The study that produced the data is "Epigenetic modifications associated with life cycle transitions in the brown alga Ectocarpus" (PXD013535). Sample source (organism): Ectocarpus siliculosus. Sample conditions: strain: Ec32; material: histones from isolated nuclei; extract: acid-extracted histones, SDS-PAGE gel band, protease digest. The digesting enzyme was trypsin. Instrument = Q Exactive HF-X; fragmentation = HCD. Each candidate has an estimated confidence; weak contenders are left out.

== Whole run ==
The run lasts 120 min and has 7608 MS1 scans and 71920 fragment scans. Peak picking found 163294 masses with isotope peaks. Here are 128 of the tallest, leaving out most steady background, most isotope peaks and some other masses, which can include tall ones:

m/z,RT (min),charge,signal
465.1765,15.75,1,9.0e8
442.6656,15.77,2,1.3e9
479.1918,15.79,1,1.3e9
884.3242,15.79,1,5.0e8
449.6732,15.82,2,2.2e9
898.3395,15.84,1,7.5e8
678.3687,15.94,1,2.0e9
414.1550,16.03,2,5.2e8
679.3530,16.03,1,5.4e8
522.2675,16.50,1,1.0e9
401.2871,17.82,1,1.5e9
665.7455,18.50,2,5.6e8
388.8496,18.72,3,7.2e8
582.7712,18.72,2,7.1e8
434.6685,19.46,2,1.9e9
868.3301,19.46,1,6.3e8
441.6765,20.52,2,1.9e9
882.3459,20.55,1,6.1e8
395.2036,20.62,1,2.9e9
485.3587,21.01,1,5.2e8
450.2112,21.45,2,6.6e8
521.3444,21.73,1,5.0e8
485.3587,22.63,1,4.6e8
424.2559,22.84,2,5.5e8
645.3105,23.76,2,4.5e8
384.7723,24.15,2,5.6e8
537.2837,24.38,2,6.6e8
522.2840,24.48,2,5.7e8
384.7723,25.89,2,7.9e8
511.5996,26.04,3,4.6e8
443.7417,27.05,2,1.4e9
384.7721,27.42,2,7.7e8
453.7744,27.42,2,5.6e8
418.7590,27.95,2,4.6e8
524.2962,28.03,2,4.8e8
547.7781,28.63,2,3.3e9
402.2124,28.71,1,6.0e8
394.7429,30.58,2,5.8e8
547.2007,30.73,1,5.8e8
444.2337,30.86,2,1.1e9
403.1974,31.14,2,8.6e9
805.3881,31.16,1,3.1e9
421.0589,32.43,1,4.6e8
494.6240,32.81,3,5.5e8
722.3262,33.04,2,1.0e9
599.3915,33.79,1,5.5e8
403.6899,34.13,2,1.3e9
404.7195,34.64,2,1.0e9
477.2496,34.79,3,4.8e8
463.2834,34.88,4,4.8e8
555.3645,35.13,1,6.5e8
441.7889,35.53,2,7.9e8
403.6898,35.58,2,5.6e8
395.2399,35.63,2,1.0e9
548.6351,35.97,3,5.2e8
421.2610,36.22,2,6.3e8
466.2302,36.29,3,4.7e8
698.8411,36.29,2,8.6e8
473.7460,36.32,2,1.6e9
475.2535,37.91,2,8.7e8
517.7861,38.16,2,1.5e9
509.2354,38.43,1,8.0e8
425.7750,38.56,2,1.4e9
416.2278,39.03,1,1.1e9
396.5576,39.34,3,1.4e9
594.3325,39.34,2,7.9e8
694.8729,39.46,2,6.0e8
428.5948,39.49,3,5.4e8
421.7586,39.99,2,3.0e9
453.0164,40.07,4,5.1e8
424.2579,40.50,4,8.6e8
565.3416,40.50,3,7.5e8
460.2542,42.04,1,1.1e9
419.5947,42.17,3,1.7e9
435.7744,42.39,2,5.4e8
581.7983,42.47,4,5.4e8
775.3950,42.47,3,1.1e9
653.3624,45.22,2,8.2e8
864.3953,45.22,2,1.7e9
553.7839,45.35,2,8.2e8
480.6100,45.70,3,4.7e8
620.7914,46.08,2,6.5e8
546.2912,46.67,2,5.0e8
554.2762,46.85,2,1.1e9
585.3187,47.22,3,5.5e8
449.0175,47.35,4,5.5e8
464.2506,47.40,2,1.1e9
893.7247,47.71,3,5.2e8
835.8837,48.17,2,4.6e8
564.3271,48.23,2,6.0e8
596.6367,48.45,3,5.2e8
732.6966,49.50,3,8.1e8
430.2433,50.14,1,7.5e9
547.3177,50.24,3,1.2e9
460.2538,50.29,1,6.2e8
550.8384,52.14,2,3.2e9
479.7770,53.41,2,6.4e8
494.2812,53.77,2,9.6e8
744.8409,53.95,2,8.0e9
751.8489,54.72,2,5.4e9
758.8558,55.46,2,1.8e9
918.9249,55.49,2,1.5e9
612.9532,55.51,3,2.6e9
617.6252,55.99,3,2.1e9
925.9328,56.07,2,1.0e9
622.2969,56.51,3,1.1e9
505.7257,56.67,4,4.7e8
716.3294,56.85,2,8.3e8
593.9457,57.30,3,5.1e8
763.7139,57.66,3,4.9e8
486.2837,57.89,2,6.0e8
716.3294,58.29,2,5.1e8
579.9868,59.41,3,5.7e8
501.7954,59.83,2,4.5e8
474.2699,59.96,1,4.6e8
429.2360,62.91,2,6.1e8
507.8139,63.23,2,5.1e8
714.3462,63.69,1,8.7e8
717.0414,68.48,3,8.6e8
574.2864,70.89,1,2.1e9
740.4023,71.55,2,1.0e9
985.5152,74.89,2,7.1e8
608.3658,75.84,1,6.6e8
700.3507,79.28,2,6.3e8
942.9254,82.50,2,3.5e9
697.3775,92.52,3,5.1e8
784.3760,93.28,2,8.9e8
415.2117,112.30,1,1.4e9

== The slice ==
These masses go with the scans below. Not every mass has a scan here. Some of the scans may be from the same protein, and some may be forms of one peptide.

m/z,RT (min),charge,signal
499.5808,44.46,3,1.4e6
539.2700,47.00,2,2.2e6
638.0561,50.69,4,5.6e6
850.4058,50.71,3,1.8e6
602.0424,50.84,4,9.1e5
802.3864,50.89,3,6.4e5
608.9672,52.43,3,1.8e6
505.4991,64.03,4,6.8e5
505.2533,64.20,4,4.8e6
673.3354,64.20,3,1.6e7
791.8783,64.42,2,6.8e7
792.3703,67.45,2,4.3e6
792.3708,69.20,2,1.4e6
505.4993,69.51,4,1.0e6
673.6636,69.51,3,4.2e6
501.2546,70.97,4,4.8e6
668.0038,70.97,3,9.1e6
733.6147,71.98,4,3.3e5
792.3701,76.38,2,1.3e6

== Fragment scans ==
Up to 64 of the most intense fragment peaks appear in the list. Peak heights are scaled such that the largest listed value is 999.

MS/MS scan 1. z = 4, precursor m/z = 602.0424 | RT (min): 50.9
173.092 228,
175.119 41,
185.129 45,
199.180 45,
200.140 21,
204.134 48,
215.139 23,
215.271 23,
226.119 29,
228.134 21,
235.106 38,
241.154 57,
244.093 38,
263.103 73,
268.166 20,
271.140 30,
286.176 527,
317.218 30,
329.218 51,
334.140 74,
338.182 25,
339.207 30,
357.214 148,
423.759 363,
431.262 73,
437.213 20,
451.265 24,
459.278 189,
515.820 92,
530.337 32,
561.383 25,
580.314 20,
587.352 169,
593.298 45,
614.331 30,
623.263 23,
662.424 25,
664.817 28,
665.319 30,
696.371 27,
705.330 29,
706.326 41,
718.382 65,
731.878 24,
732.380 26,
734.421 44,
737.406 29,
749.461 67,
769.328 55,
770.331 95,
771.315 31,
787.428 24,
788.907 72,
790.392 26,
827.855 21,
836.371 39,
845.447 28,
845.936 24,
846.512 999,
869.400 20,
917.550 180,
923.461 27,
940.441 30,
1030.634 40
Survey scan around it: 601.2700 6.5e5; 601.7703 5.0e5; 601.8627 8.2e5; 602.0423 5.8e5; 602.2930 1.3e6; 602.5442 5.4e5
Rank 1: ADLHGSNKNYIDNGGDFGVNLGK, probability 90%
Protein: transketolase (Esi_0002_0327, D7FQF5)
Fragment matches: 587.352 is y6, 431.262 is y4, 204.134 is y2, 734.421 is y7, 836.371 is b16^2, 317.218 is y3, 665.319 is b12^2 iso1, 664.817 is b12^2, 827.855 is b16-17^2, 437.213 is b4

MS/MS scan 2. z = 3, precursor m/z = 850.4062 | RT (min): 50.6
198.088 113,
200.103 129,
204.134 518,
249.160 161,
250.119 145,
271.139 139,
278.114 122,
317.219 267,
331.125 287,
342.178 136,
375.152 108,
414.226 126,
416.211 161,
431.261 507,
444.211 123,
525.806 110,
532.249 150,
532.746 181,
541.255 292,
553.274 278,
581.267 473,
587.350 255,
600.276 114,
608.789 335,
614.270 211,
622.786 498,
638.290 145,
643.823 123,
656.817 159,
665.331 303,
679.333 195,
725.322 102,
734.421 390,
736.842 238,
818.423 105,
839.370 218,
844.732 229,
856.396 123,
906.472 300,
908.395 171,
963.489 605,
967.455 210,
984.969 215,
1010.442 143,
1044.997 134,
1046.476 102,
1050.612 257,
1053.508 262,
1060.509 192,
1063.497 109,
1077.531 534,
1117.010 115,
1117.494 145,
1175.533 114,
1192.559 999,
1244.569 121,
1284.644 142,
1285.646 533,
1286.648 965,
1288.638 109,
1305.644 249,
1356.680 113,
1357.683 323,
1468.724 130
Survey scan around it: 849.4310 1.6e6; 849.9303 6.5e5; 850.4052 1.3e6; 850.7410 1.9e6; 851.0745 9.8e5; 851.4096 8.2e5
Relative to scan 1, this peptide measures about 144.06 Da heavier. Recurring here: that scan's y2, y3, y4, y6 and y7. Moved by the same mass, divided by the ion's charge: that scan's b4 to 581.267 (b6 here), b12^2 to 736.842 (b14^2 here), b16^2 to 908.395 (b18^2 here).
Rank 1: GSADLHGSNKNYIDNGGDFGVNLGK, probability 99%
Protein: transketolase (Esi_0002_0327, D7FQF5)
Fragment matches: 1192.559 is y12, 963.489 is y10, 1077.531 is y11, 204.134 is y2, 431.261 is y4, 622.786 is b12^2, 581.267 is b6, 734.421 is y7, 906.472 is y9, 541.255 is b11^2, 331.125 is b4, 553.274 is a6, 317.219 is y3, 1053.508 is y20^2, 587.350 is y6, 1305.644 is y13, 736.842 is b14^2, 844.732 is precursor-17^3, 839.370 is b9, 984.969 is y19^2, 614.270 is b12-17^2, 967.455 is b10, 679.333 is b13^2, 1060.509 is y11-17, 532.746 is b11-17^2, 908.395 is b18^2, 416.211 is a5, 532.249 is b11-18^2, 638.290 is b7, 250.119 is NY-28 internal, 1010.442 is b20^2, 271.139 is GVN internal, 1044.997 is y20-17^2, 444.211 is b5, 278.114 is NY internal, 1244.569 is b12, 1117.010 is b22^2, 1175.533 is y12-17, 198.088 is b3-18, 1063.497 is b11-18, 725.322 is b8

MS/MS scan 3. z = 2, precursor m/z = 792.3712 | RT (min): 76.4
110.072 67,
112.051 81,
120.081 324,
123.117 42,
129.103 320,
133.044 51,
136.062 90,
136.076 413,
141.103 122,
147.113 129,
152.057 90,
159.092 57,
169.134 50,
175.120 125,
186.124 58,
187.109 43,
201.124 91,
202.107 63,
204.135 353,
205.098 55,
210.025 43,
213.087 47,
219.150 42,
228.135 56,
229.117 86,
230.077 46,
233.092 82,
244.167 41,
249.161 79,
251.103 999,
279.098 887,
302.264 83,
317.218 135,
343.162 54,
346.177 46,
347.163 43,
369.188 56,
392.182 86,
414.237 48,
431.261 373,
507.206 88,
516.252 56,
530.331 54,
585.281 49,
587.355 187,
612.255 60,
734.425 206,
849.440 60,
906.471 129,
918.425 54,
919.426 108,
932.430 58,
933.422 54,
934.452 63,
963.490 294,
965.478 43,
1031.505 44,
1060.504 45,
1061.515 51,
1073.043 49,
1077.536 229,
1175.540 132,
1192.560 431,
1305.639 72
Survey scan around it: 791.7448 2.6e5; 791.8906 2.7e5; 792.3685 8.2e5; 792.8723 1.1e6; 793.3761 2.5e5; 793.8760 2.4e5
Compared with scan 1, this peptide measures about 821.41 Da lighter. Shared peaks include that scan's y2, y3, y4, y6 and y7.
Rank 1: N(deam)YIDNGGDFGVNLGK, probability 95%
Protein: transketolase (Esi_0002_0327, D7FQF5)
Fragment matches: 251.103 is a2, 279.098 is b2, 1192.560 is y12, 136.076 is Imm-Y, 431.261 is y4, 204.135 is y2, 120.081 is Imm-F, 129.103 is y1-18, 963.490 is y10, 1077.536 is y11, 734.425 is y7, 587.355 is y6, 317.218 is y3, 1175.540 is y12-17, 147.113 is y1, 906.471 is y9, 201.124 is ID-28 internal, 507.206 is b4, 229.117 is ID internal, 392.182 is b3, 1305.639 is y13, 849.440 is y8, 186.124 is y2-18, 228.135 is NL internal, 205.098 is FG internal, 343.162 is IDN internal, 530.331 is y5, 1061.515 is y11-17 iso1, 414.237 is y4-17, 230.077 is DN internal, 1060.504 is y11-17, 187.109 is y2-17

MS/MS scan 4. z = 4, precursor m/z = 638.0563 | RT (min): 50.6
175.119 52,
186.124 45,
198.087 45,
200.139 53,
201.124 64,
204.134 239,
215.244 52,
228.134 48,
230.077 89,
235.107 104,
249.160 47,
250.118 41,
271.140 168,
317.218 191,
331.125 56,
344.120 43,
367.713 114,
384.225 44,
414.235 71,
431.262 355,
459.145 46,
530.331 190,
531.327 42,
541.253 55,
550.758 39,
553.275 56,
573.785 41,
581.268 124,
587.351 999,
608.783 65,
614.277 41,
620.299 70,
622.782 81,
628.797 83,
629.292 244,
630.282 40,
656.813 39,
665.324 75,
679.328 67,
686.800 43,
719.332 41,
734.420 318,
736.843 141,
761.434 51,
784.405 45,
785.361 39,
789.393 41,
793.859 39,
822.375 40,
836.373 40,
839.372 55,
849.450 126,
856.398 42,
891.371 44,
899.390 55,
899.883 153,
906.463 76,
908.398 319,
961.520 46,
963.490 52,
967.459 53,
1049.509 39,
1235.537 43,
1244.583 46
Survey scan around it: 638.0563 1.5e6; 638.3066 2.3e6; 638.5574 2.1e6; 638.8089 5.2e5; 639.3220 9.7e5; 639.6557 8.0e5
The same neutral mass as scan 2, at another charge and at about the same time. Recurring here: that scan's b18^2, y2, y3, y4, y6, y7, y9 and y10.
Rank 1: GSADLHGSNKNYIDNGGDFGVNLGK, probability 99%
Protein: transketolase (Esi_0002_0327, D7FQF5)
Fragment matches: 587.351 is y6, 431.262 is y4, 908.398 is b18^2, 734.420 is y7, 204.134 is y2, 317.218 is y3, 530.331 is y5, 271.140 is GVN internal, 899.883 is b18-17^2, 736.843 is b14^2, 849.450 is y8, 581.268 is b6, 367.713 is y7^2, 230.077 is DN internal, 622.782 is b12^2, 906.463 is y9, 414.235 is y4-17, 679.328 is b13^2, 553.275 is a6, 331.125 is b4, 839.372 is b9, 541.253 is b11^2, 899.390 is b18-18^2, 967.459 is b10, 200.139 is NL-28 internal, 963.490 is y10, 228.134 is NL internal, 186.124 is y2-18, 198.087 is b3-18, 384.225 is GVNL internal, 344.120 is DNGG internal, 614.277 is b12-17^2, 822.375 is b16^2, 793.859 is b15^2

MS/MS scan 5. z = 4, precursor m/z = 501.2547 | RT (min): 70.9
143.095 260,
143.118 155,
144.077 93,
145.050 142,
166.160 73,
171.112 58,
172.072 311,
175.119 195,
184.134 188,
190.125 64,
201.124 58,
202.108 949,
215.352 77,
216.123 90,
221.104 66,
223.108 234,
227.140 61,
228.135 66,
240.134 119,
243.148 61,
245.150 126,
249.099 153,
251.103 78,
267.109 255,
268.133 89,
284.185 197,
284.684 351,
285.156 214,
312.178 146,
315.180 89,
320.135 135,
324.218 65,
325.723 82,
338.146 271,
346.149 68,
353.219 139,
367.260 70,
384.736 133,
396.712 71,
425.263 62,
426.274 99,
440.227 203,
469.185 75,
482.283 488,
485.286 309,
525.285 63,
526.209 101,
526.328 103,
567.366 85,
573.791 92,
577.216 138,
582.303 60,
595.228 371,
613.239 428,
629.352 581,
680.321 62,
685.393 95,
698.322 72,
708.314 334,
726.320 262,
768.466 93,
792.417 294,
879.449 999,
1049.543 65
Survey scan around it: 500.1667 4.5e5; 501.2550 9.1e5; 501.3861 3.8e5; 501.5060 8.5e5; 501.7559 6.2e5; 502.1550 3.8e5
Rank 1: EHAMGSILNGISYFGLHR, probability 99%
Protein: transketolase (Esi_0002_0327, D7FQF5)
Fragment matches: 879.449 is y7, 629.352 is y5, 482.283 is y4, 613.239 is b6, 595.228 is b6-18, 708.314 is b7-18, 172.072 is NG internal, 792.417 is y6, 338.146 is b3, 726.320 is b7, 267.109 is b2, 223.108 is SY-28 internal, 285.156 is LNG internal, 440.227 is y7^2, 175.119 is y1, 143.118 is GI-28 internal, 249.099 is b2-18, 312.178 is y2, 320.135 is b3-18, 526.209 is b5, 144.077 is NG-28 internal, 573.791 is y10-17^2, 315.180 is y5^2, 251.103 is SY internal, 469.185 is b4, 396.712 is y6^2, 228.135 is LN internal, 525.285 is y9^2, 425.263 is y3, 582.303 is y10^2, 201.124 is SI internal, 171.112 is GI internal

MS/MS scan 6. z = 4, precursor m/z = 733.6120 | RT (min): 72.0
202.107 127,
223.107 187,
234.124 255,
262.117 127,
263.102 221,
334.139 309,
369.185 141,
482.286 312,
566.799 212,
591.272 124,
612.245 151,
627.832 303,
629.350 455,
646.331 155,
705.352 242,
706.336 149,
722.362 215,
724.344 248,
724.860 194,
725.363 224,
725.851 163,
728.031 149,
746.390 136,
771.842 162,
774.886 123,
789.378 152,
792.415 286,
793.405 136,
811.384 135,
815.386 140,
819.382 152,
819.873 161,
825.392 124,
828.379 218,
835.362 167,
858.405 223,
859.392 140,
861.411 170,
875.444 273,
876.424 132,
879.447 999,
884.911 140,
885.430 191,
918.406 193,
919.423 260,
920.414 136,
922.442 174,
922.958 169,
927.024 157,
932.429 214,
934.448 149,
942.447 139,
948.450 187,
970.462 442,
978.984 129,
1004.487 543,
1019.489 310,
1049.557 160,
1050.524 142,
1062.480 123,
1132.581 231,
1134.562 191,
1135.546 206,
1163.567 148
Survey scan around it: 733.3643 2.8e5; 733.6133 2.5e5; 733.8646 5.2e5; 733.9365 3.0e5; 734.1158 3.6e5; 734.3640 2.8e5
Relative to scan 5, this peptide measures about 929.43 Da heavier. Recurring here: that scan's y4, y5, y6 and y7.
Rank 1: NFYYGIREHAM(ox)GSILNGISYFGLHR, probability 90%
Protein: transketolase (Esi_0002_0327, D7FQF5)
Fragment matches: 879.447 is y7, 629.350 is y5, 970.462 is b17^2, 482.286 is y4, 792.415 is y6, 234.124 is a2, 725.363 is y19^3, 828.379 is b14^2, 771.842 is b13^2, 819.873 is b14-17^2, 1049.557 is y9, 819.382 is b14-18^2, 884.911 is b15^2, 876.424 is b15-17^2, 262.117 is b2

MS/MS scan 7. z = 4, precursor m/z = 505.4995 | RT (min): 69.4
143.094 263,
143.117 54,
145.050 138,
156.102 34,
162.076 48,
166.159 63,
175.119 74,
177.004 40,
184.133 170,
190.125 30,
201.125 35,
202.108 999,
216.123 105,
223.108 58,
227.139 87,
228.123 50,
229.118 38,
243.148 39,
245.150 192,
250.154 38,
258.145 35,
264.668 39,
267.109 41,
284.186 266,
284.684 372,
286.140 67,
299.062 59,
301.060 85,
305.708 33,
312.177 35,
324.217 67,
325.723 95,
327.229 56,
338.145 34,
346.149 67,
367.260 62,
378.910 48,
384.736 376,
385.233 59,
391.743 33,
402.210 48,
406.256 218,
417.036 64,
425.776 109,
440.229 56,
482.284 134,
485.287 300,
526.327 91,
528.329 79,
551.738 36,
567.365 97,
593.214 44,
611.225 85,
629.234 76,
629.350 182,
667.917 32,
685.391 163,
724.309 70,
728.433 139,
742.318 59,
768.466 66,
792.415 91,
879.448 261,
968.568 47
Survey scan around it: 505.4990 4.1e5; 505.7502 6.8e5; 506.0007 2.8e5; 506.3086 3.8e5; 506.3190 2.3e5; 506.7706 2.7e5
Compared with scan 5, the neutral mass is about 16.98 Da heavier. The peaks in common include scan 5's b3, y1, y2, y4, y5, y6, y7 and y7^2.
Rank 1: EHAM(ox)GSILN(deam)GISYFGLHR, probability 90%
Protein: transketolase (Esi_0002_0327, D7FQF5)
Fragment matches: 879.448 is y7, 629.350 is y5, 482.284 is y4, 792.415 is y6, 611.225 is b6-18, 629.234 is b6, 175.119 is y1, 724.309 is b7-18, 742.318 is b7, 440.229 is y7^2, 267.109 is b2, 312.177 is y2, 338.145 is b3

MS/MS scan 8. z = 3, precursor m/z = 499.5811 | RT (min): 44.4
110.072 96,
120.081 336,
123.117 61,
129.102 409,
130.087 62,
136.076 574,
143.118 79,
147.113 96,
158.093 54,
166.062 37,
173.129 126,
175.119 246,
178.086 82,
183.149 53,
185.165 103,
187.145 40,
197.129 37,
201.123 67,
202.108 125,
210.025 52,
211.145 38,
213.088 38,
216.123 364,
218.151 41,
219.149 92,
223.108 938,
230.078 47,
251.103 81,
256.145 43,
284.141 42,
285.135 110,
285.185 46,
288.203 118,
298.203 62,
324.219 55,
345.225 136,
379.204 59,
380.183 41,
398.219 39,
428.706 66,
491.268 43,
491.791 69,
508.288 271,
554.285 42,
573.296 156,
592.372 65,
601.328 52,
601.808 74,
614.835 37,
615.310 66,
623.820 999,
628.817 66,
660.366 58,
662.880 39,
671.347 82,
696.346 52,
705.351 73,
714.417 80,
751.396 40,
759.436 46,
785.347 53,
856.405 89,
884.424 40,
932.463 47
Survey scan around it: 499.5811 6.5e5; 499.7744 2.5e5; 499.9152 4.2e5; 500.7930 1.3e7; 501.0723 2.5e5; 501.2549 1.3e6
Rank 1: SYTGRNFYYGIR, probability 99%
Protein: transketolase (Esi_0002_0327, D7FQF5)
Fragment matches: 623.820 is y10^2, 223.108 is a2, 136.076 is Imm-Y, 120.081 is Imm-F, 508.288 is y4, 175.119 is y1, 573.296 is y9^2, 345.225 is y3, 288.203 is y2, 671.347 is y5, 251.103 is b2, 705.351 is y11^2, 615.310 is y10-17^2, 158.093 is y1-17, 696.346 is y11-18^2, 932.463 is y7

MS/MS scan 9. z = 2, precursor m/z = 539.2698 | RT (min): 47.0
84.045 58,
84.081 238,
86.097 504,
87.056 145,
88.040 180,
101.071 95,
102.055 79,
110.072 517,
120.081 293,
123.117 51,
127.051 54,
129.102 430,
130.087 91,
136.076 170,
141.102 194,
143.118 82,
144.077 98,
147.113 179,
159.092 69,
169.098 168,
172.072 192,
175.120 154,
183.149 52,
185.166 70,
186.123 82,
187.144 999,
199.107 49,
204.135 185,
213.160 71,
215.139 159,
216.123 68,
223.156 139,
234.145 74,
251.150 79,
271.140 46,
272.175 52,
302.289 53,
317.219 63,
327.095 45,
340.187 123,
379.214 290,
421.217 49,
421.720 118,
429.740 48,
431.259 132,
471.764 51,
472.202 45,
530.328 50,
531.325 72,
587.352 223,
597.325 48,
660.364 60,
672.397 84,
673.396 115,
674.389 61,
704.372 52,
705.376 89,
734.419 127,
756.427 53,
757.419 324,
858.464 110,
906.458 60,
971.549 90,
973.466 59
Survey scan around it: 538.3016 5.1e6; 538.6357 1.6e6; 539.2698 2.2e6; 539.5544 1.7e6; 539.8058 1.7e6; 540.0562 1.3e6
Against scan 1, this peptide measures about 1327.62 Da lighter. Shared peaks include scan 1's y2, y3, y4, y6 and y7.
Rank 1: NGGDFGVNLGK, probability 99%
Protein: transketolase (Esi_0002_0327, D7FQF5)
Fragment matches: 86.097 is Imm-L/I, 129.102 is y1-18, 120.081 is Imm-F, 84.081 is Imm-K-17, 587.352 is y6, 172.072 is b2, 204.135 is y2, 88.040 is Imm-D, 147.113 is y1, 87.056 is a1, 431.259 is y4, 734.419 is y7, 144.077 is a2, 130.087 is y1-17, 186.123 is y2-18, 317.219 is y3, 906.458 is y9, 530.328 is y5, 271.140 is GVN internal, 327.095 is b4-17

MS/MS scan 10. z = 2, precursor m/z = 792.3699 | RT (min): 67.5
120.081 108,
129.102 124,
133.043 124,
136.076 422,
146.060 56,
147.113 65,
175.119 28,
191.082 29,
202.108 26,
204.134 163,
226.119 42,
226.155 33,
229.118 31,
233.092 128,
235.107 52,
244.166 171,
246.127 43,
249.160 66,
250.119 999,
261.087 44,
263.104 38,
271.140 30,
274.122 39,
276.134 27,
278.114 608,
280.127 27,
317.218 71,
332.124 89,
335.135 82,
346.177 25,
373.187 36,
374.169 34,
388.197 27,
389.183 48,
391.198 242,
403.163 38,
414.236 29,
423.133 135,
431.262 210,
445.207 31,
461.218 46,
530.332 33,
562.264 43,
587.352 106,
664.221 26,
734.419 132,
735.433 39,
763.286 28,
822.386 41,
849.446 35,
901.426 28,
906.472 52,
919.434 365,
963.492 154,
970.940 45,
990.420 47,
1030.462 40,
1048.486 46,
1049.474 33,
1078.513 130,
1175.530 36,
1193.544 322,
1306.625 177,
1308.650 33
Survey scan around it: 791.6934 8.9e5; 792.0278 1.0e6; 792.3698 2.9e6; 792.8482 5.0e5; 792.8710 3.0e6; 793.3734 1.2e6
Same precursor as scan 3, but 9 min earlier. A modification may sit on another residue here, which would move the fragments between the two sites. Recurring here: that scan's y3, y4, y5, y6, y7, y8, y9 and y10.
Rank 1: NYIDN(deam)GGDFGVNLGK, probability 99%
Protein: transketolase (Esi_0002_0327, D7FQF5)
Fragment matches: 250.119 is a2, 278.114 is b2, 136.076 is Imm-Y, 1193.544 is y12, 391.198 is b3, 431.262 is y4, 1306.625 is y13, 204.134 is y2, 963.492 is y10, 734.419 is y7, 1078.513 is y11, 129.102 is y1-18, 120.081 is Imm-F, 587.352 is y6, 317.218 is y3, 147.113 is y1, 906.472 is y9, 235.107 is DF-28 internal, 261.087 is b2-17, 263.104 is DF internal, 1175.530 is y12-18, 373.187 is b3-18, 849.446 is y8, 374.169 is b3-17, 530.332 is y5, 229.118 is ID internal, 271.140 is GVN internal, 414.236 is y4-17

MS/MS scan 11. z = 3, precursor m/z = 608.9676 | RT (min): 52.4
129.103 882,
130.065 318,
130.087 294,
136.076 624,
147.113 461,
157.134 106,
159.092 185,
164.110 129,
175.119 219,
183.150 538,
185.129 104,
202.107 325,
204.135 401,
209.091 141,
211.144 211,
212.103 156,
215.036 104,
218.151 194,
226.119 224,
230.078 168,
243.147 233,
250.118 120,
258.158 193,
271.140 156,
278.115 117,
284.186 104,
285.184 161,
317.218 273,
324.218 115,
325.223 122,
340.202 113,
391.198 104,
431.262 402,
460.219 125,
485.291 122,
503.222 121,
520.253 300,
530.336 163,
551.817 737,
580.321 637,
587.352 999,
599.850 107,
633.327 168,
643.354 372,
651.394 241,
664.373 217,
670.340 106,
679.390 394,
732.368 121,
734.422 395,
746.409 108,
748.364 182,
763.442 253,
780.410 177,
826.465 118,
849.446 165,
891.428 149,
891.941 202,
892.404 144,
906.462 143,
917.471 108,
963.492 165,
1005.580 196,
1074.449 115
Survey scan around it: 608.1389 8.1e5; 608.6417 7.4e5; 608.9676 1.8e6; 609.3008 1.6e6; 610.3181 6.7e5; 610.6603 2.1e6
Against scan 1, the neutral mass is about 580.26 Da lighter. Shared peaks include scan 1's y2, y3, y4, y6 and y7.
Rank 1: NKNYIDNGGDFGVNLGK, probability 99%
Protein: transketolase (Esi_0002_0327, D7FQF5)
Fragment matches: 587.352 is y6, 129.103 is y1-18, 136.076 is Imm-Y, 147.113 is y1, 431.262 is y4, 204.135 is y2, 734.422 is y7, 520.253 is b4, 130.087 is y1-17, 317.218 is y3, 243.147 is b2, 226.119 is b2-17, 748.364 is b6, 230.078 is GGD internal, 849.446 is y8, 963.492 is y10, 530.336 is y5, 271.140 is GVN internal, 906.462 is y9, 460.219 is b8^2, 503.222 is b4-17, 1074.449 is b10-17, 391.198 is NYI internal

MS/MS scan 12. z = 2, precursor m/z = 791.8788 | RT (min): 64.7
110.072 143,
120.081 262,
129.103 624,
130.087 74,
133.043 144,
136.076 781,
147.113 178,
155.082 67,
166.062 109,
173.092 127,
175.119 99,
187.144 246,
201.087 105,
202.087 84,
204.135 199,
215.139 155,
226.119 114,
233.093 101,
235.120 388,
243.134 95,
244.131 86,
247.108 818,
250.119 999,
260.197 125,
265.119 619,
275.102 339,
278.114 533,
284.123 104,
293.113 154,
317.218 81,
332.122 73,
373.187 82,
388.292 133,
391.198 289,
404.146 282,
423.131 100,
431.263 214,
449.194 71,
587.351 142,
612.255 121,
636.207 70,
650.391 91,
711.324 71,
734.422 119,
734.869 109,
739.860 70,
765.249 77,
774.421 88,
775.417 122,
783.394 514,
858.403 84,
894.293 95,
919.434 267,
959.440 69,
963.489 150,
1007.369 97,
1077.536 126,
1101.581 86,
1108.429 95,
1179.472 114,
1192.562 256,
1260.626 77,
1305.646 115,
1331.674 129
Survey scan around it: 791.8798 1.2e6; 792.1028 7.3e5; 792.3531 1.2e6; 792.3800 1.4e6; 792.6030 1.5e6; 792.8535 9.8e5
Compared with scan 10, the neutral mass is about 0.98 Da lighter. Recurring here: that scan's b3, y1, y2, y3, y4, y6, y7 and y10. Shifted by that mass: that scan's y11 to 1077.536, y12 to 1192.562, y13 to 1305.646.
Rank 1: NYIDNGGDFGVNLGK, probability 99%
Protein: transketolase (Esi_0002_0327, D7FQF5)
Fragment matches: 250.119 is a2, 136.076 is Imm-Y, 129.103 is y1-18, 278.114 is b2, 391.198 is b3, 120.081 is Imm-F, 1192.562 is y12, 431.263 is y4, 204.135 is y2, 147.113 is y1, 963.489 is y10, 587.351 is y6, 1077.536 is y11, 734.422 is y7, 1305.646 is y13, 373.187 is b3-18, 317.218 is y3, 130.087 is y1-17

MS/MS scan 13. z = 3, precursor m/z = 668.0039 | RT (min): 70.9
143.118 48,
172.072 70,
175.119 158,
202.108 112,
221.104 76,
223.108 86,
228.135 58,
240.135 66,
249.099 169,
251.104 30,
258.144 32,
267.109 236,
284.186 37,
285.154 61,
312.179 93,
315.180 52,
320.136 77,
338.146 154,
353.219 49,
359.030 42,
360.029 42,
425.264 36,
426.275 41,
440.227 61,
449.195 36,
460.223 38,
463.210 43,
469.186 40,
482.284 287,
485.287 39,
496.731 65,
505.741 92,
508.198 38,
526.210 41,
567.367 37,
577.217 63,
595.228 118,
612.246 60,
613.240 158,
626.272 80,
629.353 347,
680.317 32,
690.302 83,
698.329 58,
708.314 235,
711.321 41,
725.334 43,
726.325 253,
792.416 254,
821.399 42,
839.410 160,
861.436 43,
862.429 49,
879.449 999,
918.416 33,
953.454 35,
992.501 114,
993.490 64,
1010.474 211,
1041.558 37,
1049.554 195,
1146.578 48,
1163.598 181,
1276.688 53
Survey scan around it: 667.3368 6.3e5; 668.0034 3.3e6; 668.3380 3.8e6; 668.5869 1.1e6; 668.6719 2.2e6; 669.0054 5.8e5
Same neutral mass as scan 5, at another charge and at about the same time. The peaks in common include scan 5's y2, y3, y4, y5, y5^2, y6, y7 and y7^2.
Rank 1: EHAMGSILNGISYFGLHR, probability 99%
Protein: transketolase (Esi_0002_0327, D7FQF5)
Fragment matches: 879.449 is y7, 629.353 is y5, 482.284 is y4, 792.416 is y6, 726.325 is b7, 267.109 is b2, 708.314 is b7-18, 1010.474 is b10, 1049.554 is y9, 1163.598 is y10, 249.099 is b2-18, 839.410 is b8, 175.119 is y1, 613.240 is b6, 338.146 is b3, 595.228 is b6-18, 312.179 is y2, 505.741 is b10^2, 223.108 is SY-28 internal, 320.136 is b3-18, 172.072 is NG internal, 240.135 is GSI-18 internal, 496.731 is b10-18^2, 440.227 is y7^2, 285.154 is LNG internal, 228.135 is LN internal, 698.329 is a7, 1276.688 is y11, 315.180 is y5^2, 862.429 is y7-17, 1146.578 is y10-17, 861.436 is y7-18, 821.399 is b8-18, 526.210 is b5, 469.186 is b4, 508.198 is b5-18, 425.264 is y3, 953.454 is b9, 258.144 is GSI internal, 251.104 is SY internal

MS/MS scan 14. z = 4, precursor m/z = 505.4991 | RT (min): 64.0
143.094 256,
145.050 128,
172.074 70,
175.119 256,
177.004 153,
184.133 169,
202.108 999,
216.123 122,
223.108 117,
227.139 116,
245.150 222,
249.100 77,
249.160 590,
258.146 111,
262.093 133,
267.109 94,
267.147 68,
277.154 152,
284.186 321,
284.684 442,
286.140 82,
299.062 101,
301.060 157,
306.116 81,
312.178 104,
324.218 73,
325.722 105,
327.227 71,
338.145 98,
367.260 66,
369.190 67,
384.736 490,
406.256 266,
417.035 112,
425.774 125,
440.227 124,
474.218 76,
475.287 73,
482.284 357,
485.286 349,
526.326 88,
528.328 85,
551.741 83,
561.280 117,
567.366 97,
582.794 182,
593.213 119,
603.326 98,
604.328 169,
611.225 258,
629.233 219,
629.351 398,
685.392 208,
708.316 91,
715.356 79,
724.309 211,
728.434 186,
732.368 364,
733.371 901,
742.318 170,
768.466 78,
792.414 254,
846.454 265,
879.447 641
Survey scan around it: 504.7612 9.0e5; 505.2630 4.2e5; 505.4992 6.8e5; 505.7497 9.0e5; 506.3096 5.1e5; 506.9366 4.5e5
The same precursor as scan 7, but 5 min earlier. Recurring here: that scan's b7, y1, y2, y4, y5, y6, y7 and y7^2.
Rank 1: EHAM(ox)GSILN(deam)GISYFGLHR, probability 95%
Protein: transketolase (Esi_0002_0327, D7FQF5)
Fragment matches: 879.447 is y7, 629.351 is y5, 482.284 is y4, 611.225 is b6-18, 175.119 is y1, 792.414 is y6, 629.233 is b6, 724.309 is b7-18, 582.794 is y10^2, 742.318 is b7, 440.227 is y7^2, 561.280 is y15^3, 258.146 is GSI internal, 312.178 is y2, 338.145 is b3, 267.109 is b2, 286.140 is LN(deam)G internal, 306.116 is b6-18^2, 249.100 is b2-18

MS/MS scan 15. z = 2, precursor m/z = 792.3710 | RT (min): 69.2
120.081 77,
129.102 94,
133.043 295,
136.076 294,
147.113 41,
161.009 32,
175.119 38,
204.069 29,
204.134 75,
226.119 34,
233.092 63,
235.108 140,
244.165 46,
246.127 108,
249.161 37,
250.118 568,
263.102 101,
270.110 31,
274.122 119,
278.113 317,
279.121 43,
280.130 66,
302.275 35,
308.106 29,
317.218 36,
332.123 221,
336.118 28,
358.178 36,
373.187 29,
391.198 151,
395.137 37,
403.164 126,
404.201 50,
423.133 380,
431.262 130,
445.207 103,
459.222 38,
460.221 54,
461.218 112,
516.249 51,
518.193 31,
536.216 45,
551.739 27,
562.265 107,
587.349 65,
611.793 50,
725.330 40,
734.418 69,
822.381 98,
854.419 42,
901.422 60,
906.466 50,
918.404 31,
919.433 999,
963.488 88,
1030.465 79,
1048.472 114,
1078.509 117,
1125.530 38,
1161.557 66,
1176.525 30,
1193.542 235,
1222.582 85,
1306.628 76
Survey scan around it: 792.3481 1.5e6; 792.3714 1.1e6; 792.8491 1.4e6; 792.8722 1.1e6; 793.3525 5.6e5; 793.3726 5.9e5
The same precursor as scan 3, but 7 min earlier. A modification may sit on another residue here, which would move the fragments between the two sites. Recurring here: that scan's y1, y2, y3, y4, y6, y7, y9 and y10.
Rank 1: NYIDN(deam)GGDFGVNLGK, probability 99%
Protein: transketolase (Esi_0002_0327, D7FQF5)
Fragment matches: 250.118 is a2, 278.113 is b2, 136.076 is Imm-Y, 1193.542 is y12, 391.198 is b3, 431.262 is y4, 1078.509 is y11, 129.102 is y1-18, 963.488 is y10, 120.081 is Imm-F, 1306.628 is y13, 204.134 is y2, 734.418 is y7, 587.349 is y6, 906.466 is y9, 147.113 is y1, 317.218 is y3, 1176.525 is y12-17, 373.187 is b3-18

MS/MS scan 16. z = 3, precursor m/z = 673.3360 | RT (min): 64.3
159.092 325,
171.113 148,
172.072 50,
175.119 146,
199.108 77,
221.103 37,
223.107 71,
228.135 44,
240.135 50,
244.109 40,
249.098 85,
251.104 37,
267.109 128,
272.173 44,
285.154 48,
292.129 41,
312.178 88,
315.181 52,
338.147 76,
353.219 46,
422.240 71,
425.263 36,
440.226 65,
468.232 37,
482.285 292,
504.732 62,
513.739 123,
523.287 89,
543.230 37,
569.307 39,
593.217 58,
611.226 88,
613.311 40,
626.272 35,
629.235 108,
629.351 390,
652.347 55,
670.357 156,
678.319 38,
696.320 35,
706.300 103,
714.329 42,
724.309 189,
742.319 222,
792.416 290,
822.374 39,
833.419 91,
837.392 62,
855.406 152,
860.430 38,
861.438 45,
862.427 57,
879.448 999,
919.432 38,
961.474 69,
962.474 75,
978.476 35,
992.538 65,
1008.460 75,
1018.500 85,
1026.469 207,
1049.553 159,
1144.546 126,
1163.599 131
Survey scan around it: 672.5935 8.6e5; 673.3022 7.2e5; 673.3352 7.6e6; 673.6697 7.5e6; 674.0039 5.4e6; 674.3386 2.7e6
Against scan 14, this peptide measures about 0.98 Da lighter. Shared peaks include that scan's b7, y1, y2, y4, y5, y6, y7 and y7^2.
Rank 1: EHAM(ox)GSILNGISYFGLHR, probability 99%
Protein: transketolase (Esi_0002_0327, D7FQF5)
Fragment matches: 879.448 is y7, 629.351 is y5, 482.285 is y4, 792.416 is y6, 742.319 is b7, 1026.469 is b10, 724.309 is b7-18, 1049.553 is y9, 855.406 is b8, 171.113 is GI internal, 175.119 is y1, 1163.599 is y10, 267.109 is b2, 513.739 is b10^2, 629.235 is b6, 611.226 is b6-18, 312.178 is y2, 249.098 is b2-18, 338.147 is b3, 1008.460 is b10-18, 962.474 is b10-64, 223.107 is SY-28 internal, 992.538 is y8, 440.226 is y7^2, 837.392 is b8-18, 504.732 is b10-18^2, 862.427 is y7-17, 315.181 is y5^2, 172.072 is NG internal, 285.154 is LNG internal, 861.438 is y7-18, 228.135 is LN internal, 714.329 is a7, 678.319 is b7-64, 251.104 is SY internal, 425.263 is y3

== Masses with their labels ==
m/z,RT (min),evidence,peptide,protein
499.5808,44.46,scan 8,SYTGRNFYYGIR,transketolase (D7FQF5)
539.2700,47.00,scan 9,NGGDFGVNLGK,transketolase (D7FQF5)
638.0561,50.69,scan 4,GSADLHGSNKNYIDNGGDFGVNLGK,transketolase (D7FQF5)
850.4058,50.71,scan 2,GSADLHGSNKNYIDNGGDFGVNLGK,transketolase (D7FQF5)
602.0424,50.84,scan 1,ADLHGSNKNYIDNGGDFGVNLGK,transketolase (D7FQF5)
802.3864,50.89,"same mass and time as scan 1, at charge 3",ADLHGSNKNYIDNGGDFGVNLGK,transketolase (D7FQF5)
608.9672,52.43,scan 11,NKNYIDNGGDFGVNLGK,transketolase (D7FQF5)
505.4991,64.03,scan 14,EHAM(ox)GSILN(deam)GISYFGLHR,transketolase (D7FQF5)
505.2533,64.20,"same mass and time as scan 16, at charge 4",EHAM(ox)GSILNGISYFGLHR,transketolase (D7FQF5)
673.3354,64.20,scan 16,EHAM(ox)GSILNGISYFGLHR,transketolase (D7FQF5)
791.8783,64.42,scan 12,NYIDNGGDFGVNLGK,transketolase (D7FQF5)
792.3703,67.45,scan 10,NYIDN(deam)GGDFGVNLGK,transketolase (D7FQF5)
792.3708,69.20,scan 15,NYIDN(deam)GGDFGVNLGK,transketolase (D7FQF5)
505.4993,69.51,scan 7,EHAM(ox)GSILN(deam)GISYFGLHR,transketolase (D7FQF5)
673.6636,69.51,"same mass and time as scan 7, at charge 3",EHAM(ox)GSILN(deam)GISYFGLHR,transketolase (D7FQF5)
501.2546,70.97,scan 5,EHAMGSILNGISYFGLHR,transketolase (D7FQF5)
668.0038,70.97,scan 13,EHAMGSILNGISYFGLHR,transketolase (D7FQF5)
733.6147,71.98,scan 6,NFYYGIREHAM(ox)GSILNGISYFGLHR,transketolase (D7FQF5)
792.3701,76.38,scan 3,N(deam)YIDNGGDFGVNLGK,transketolase (D7FQF5)

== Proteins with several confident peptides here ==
- Scans 1, 2, 3, 4, 5, 6, 7, 8, 9, 10, 11, 12, 13, 14, 15 and 16: 8 peptides of transketolase (Esi_0002_0327, D7FQF5). These scans cover residues 441-495 of its 729 residues.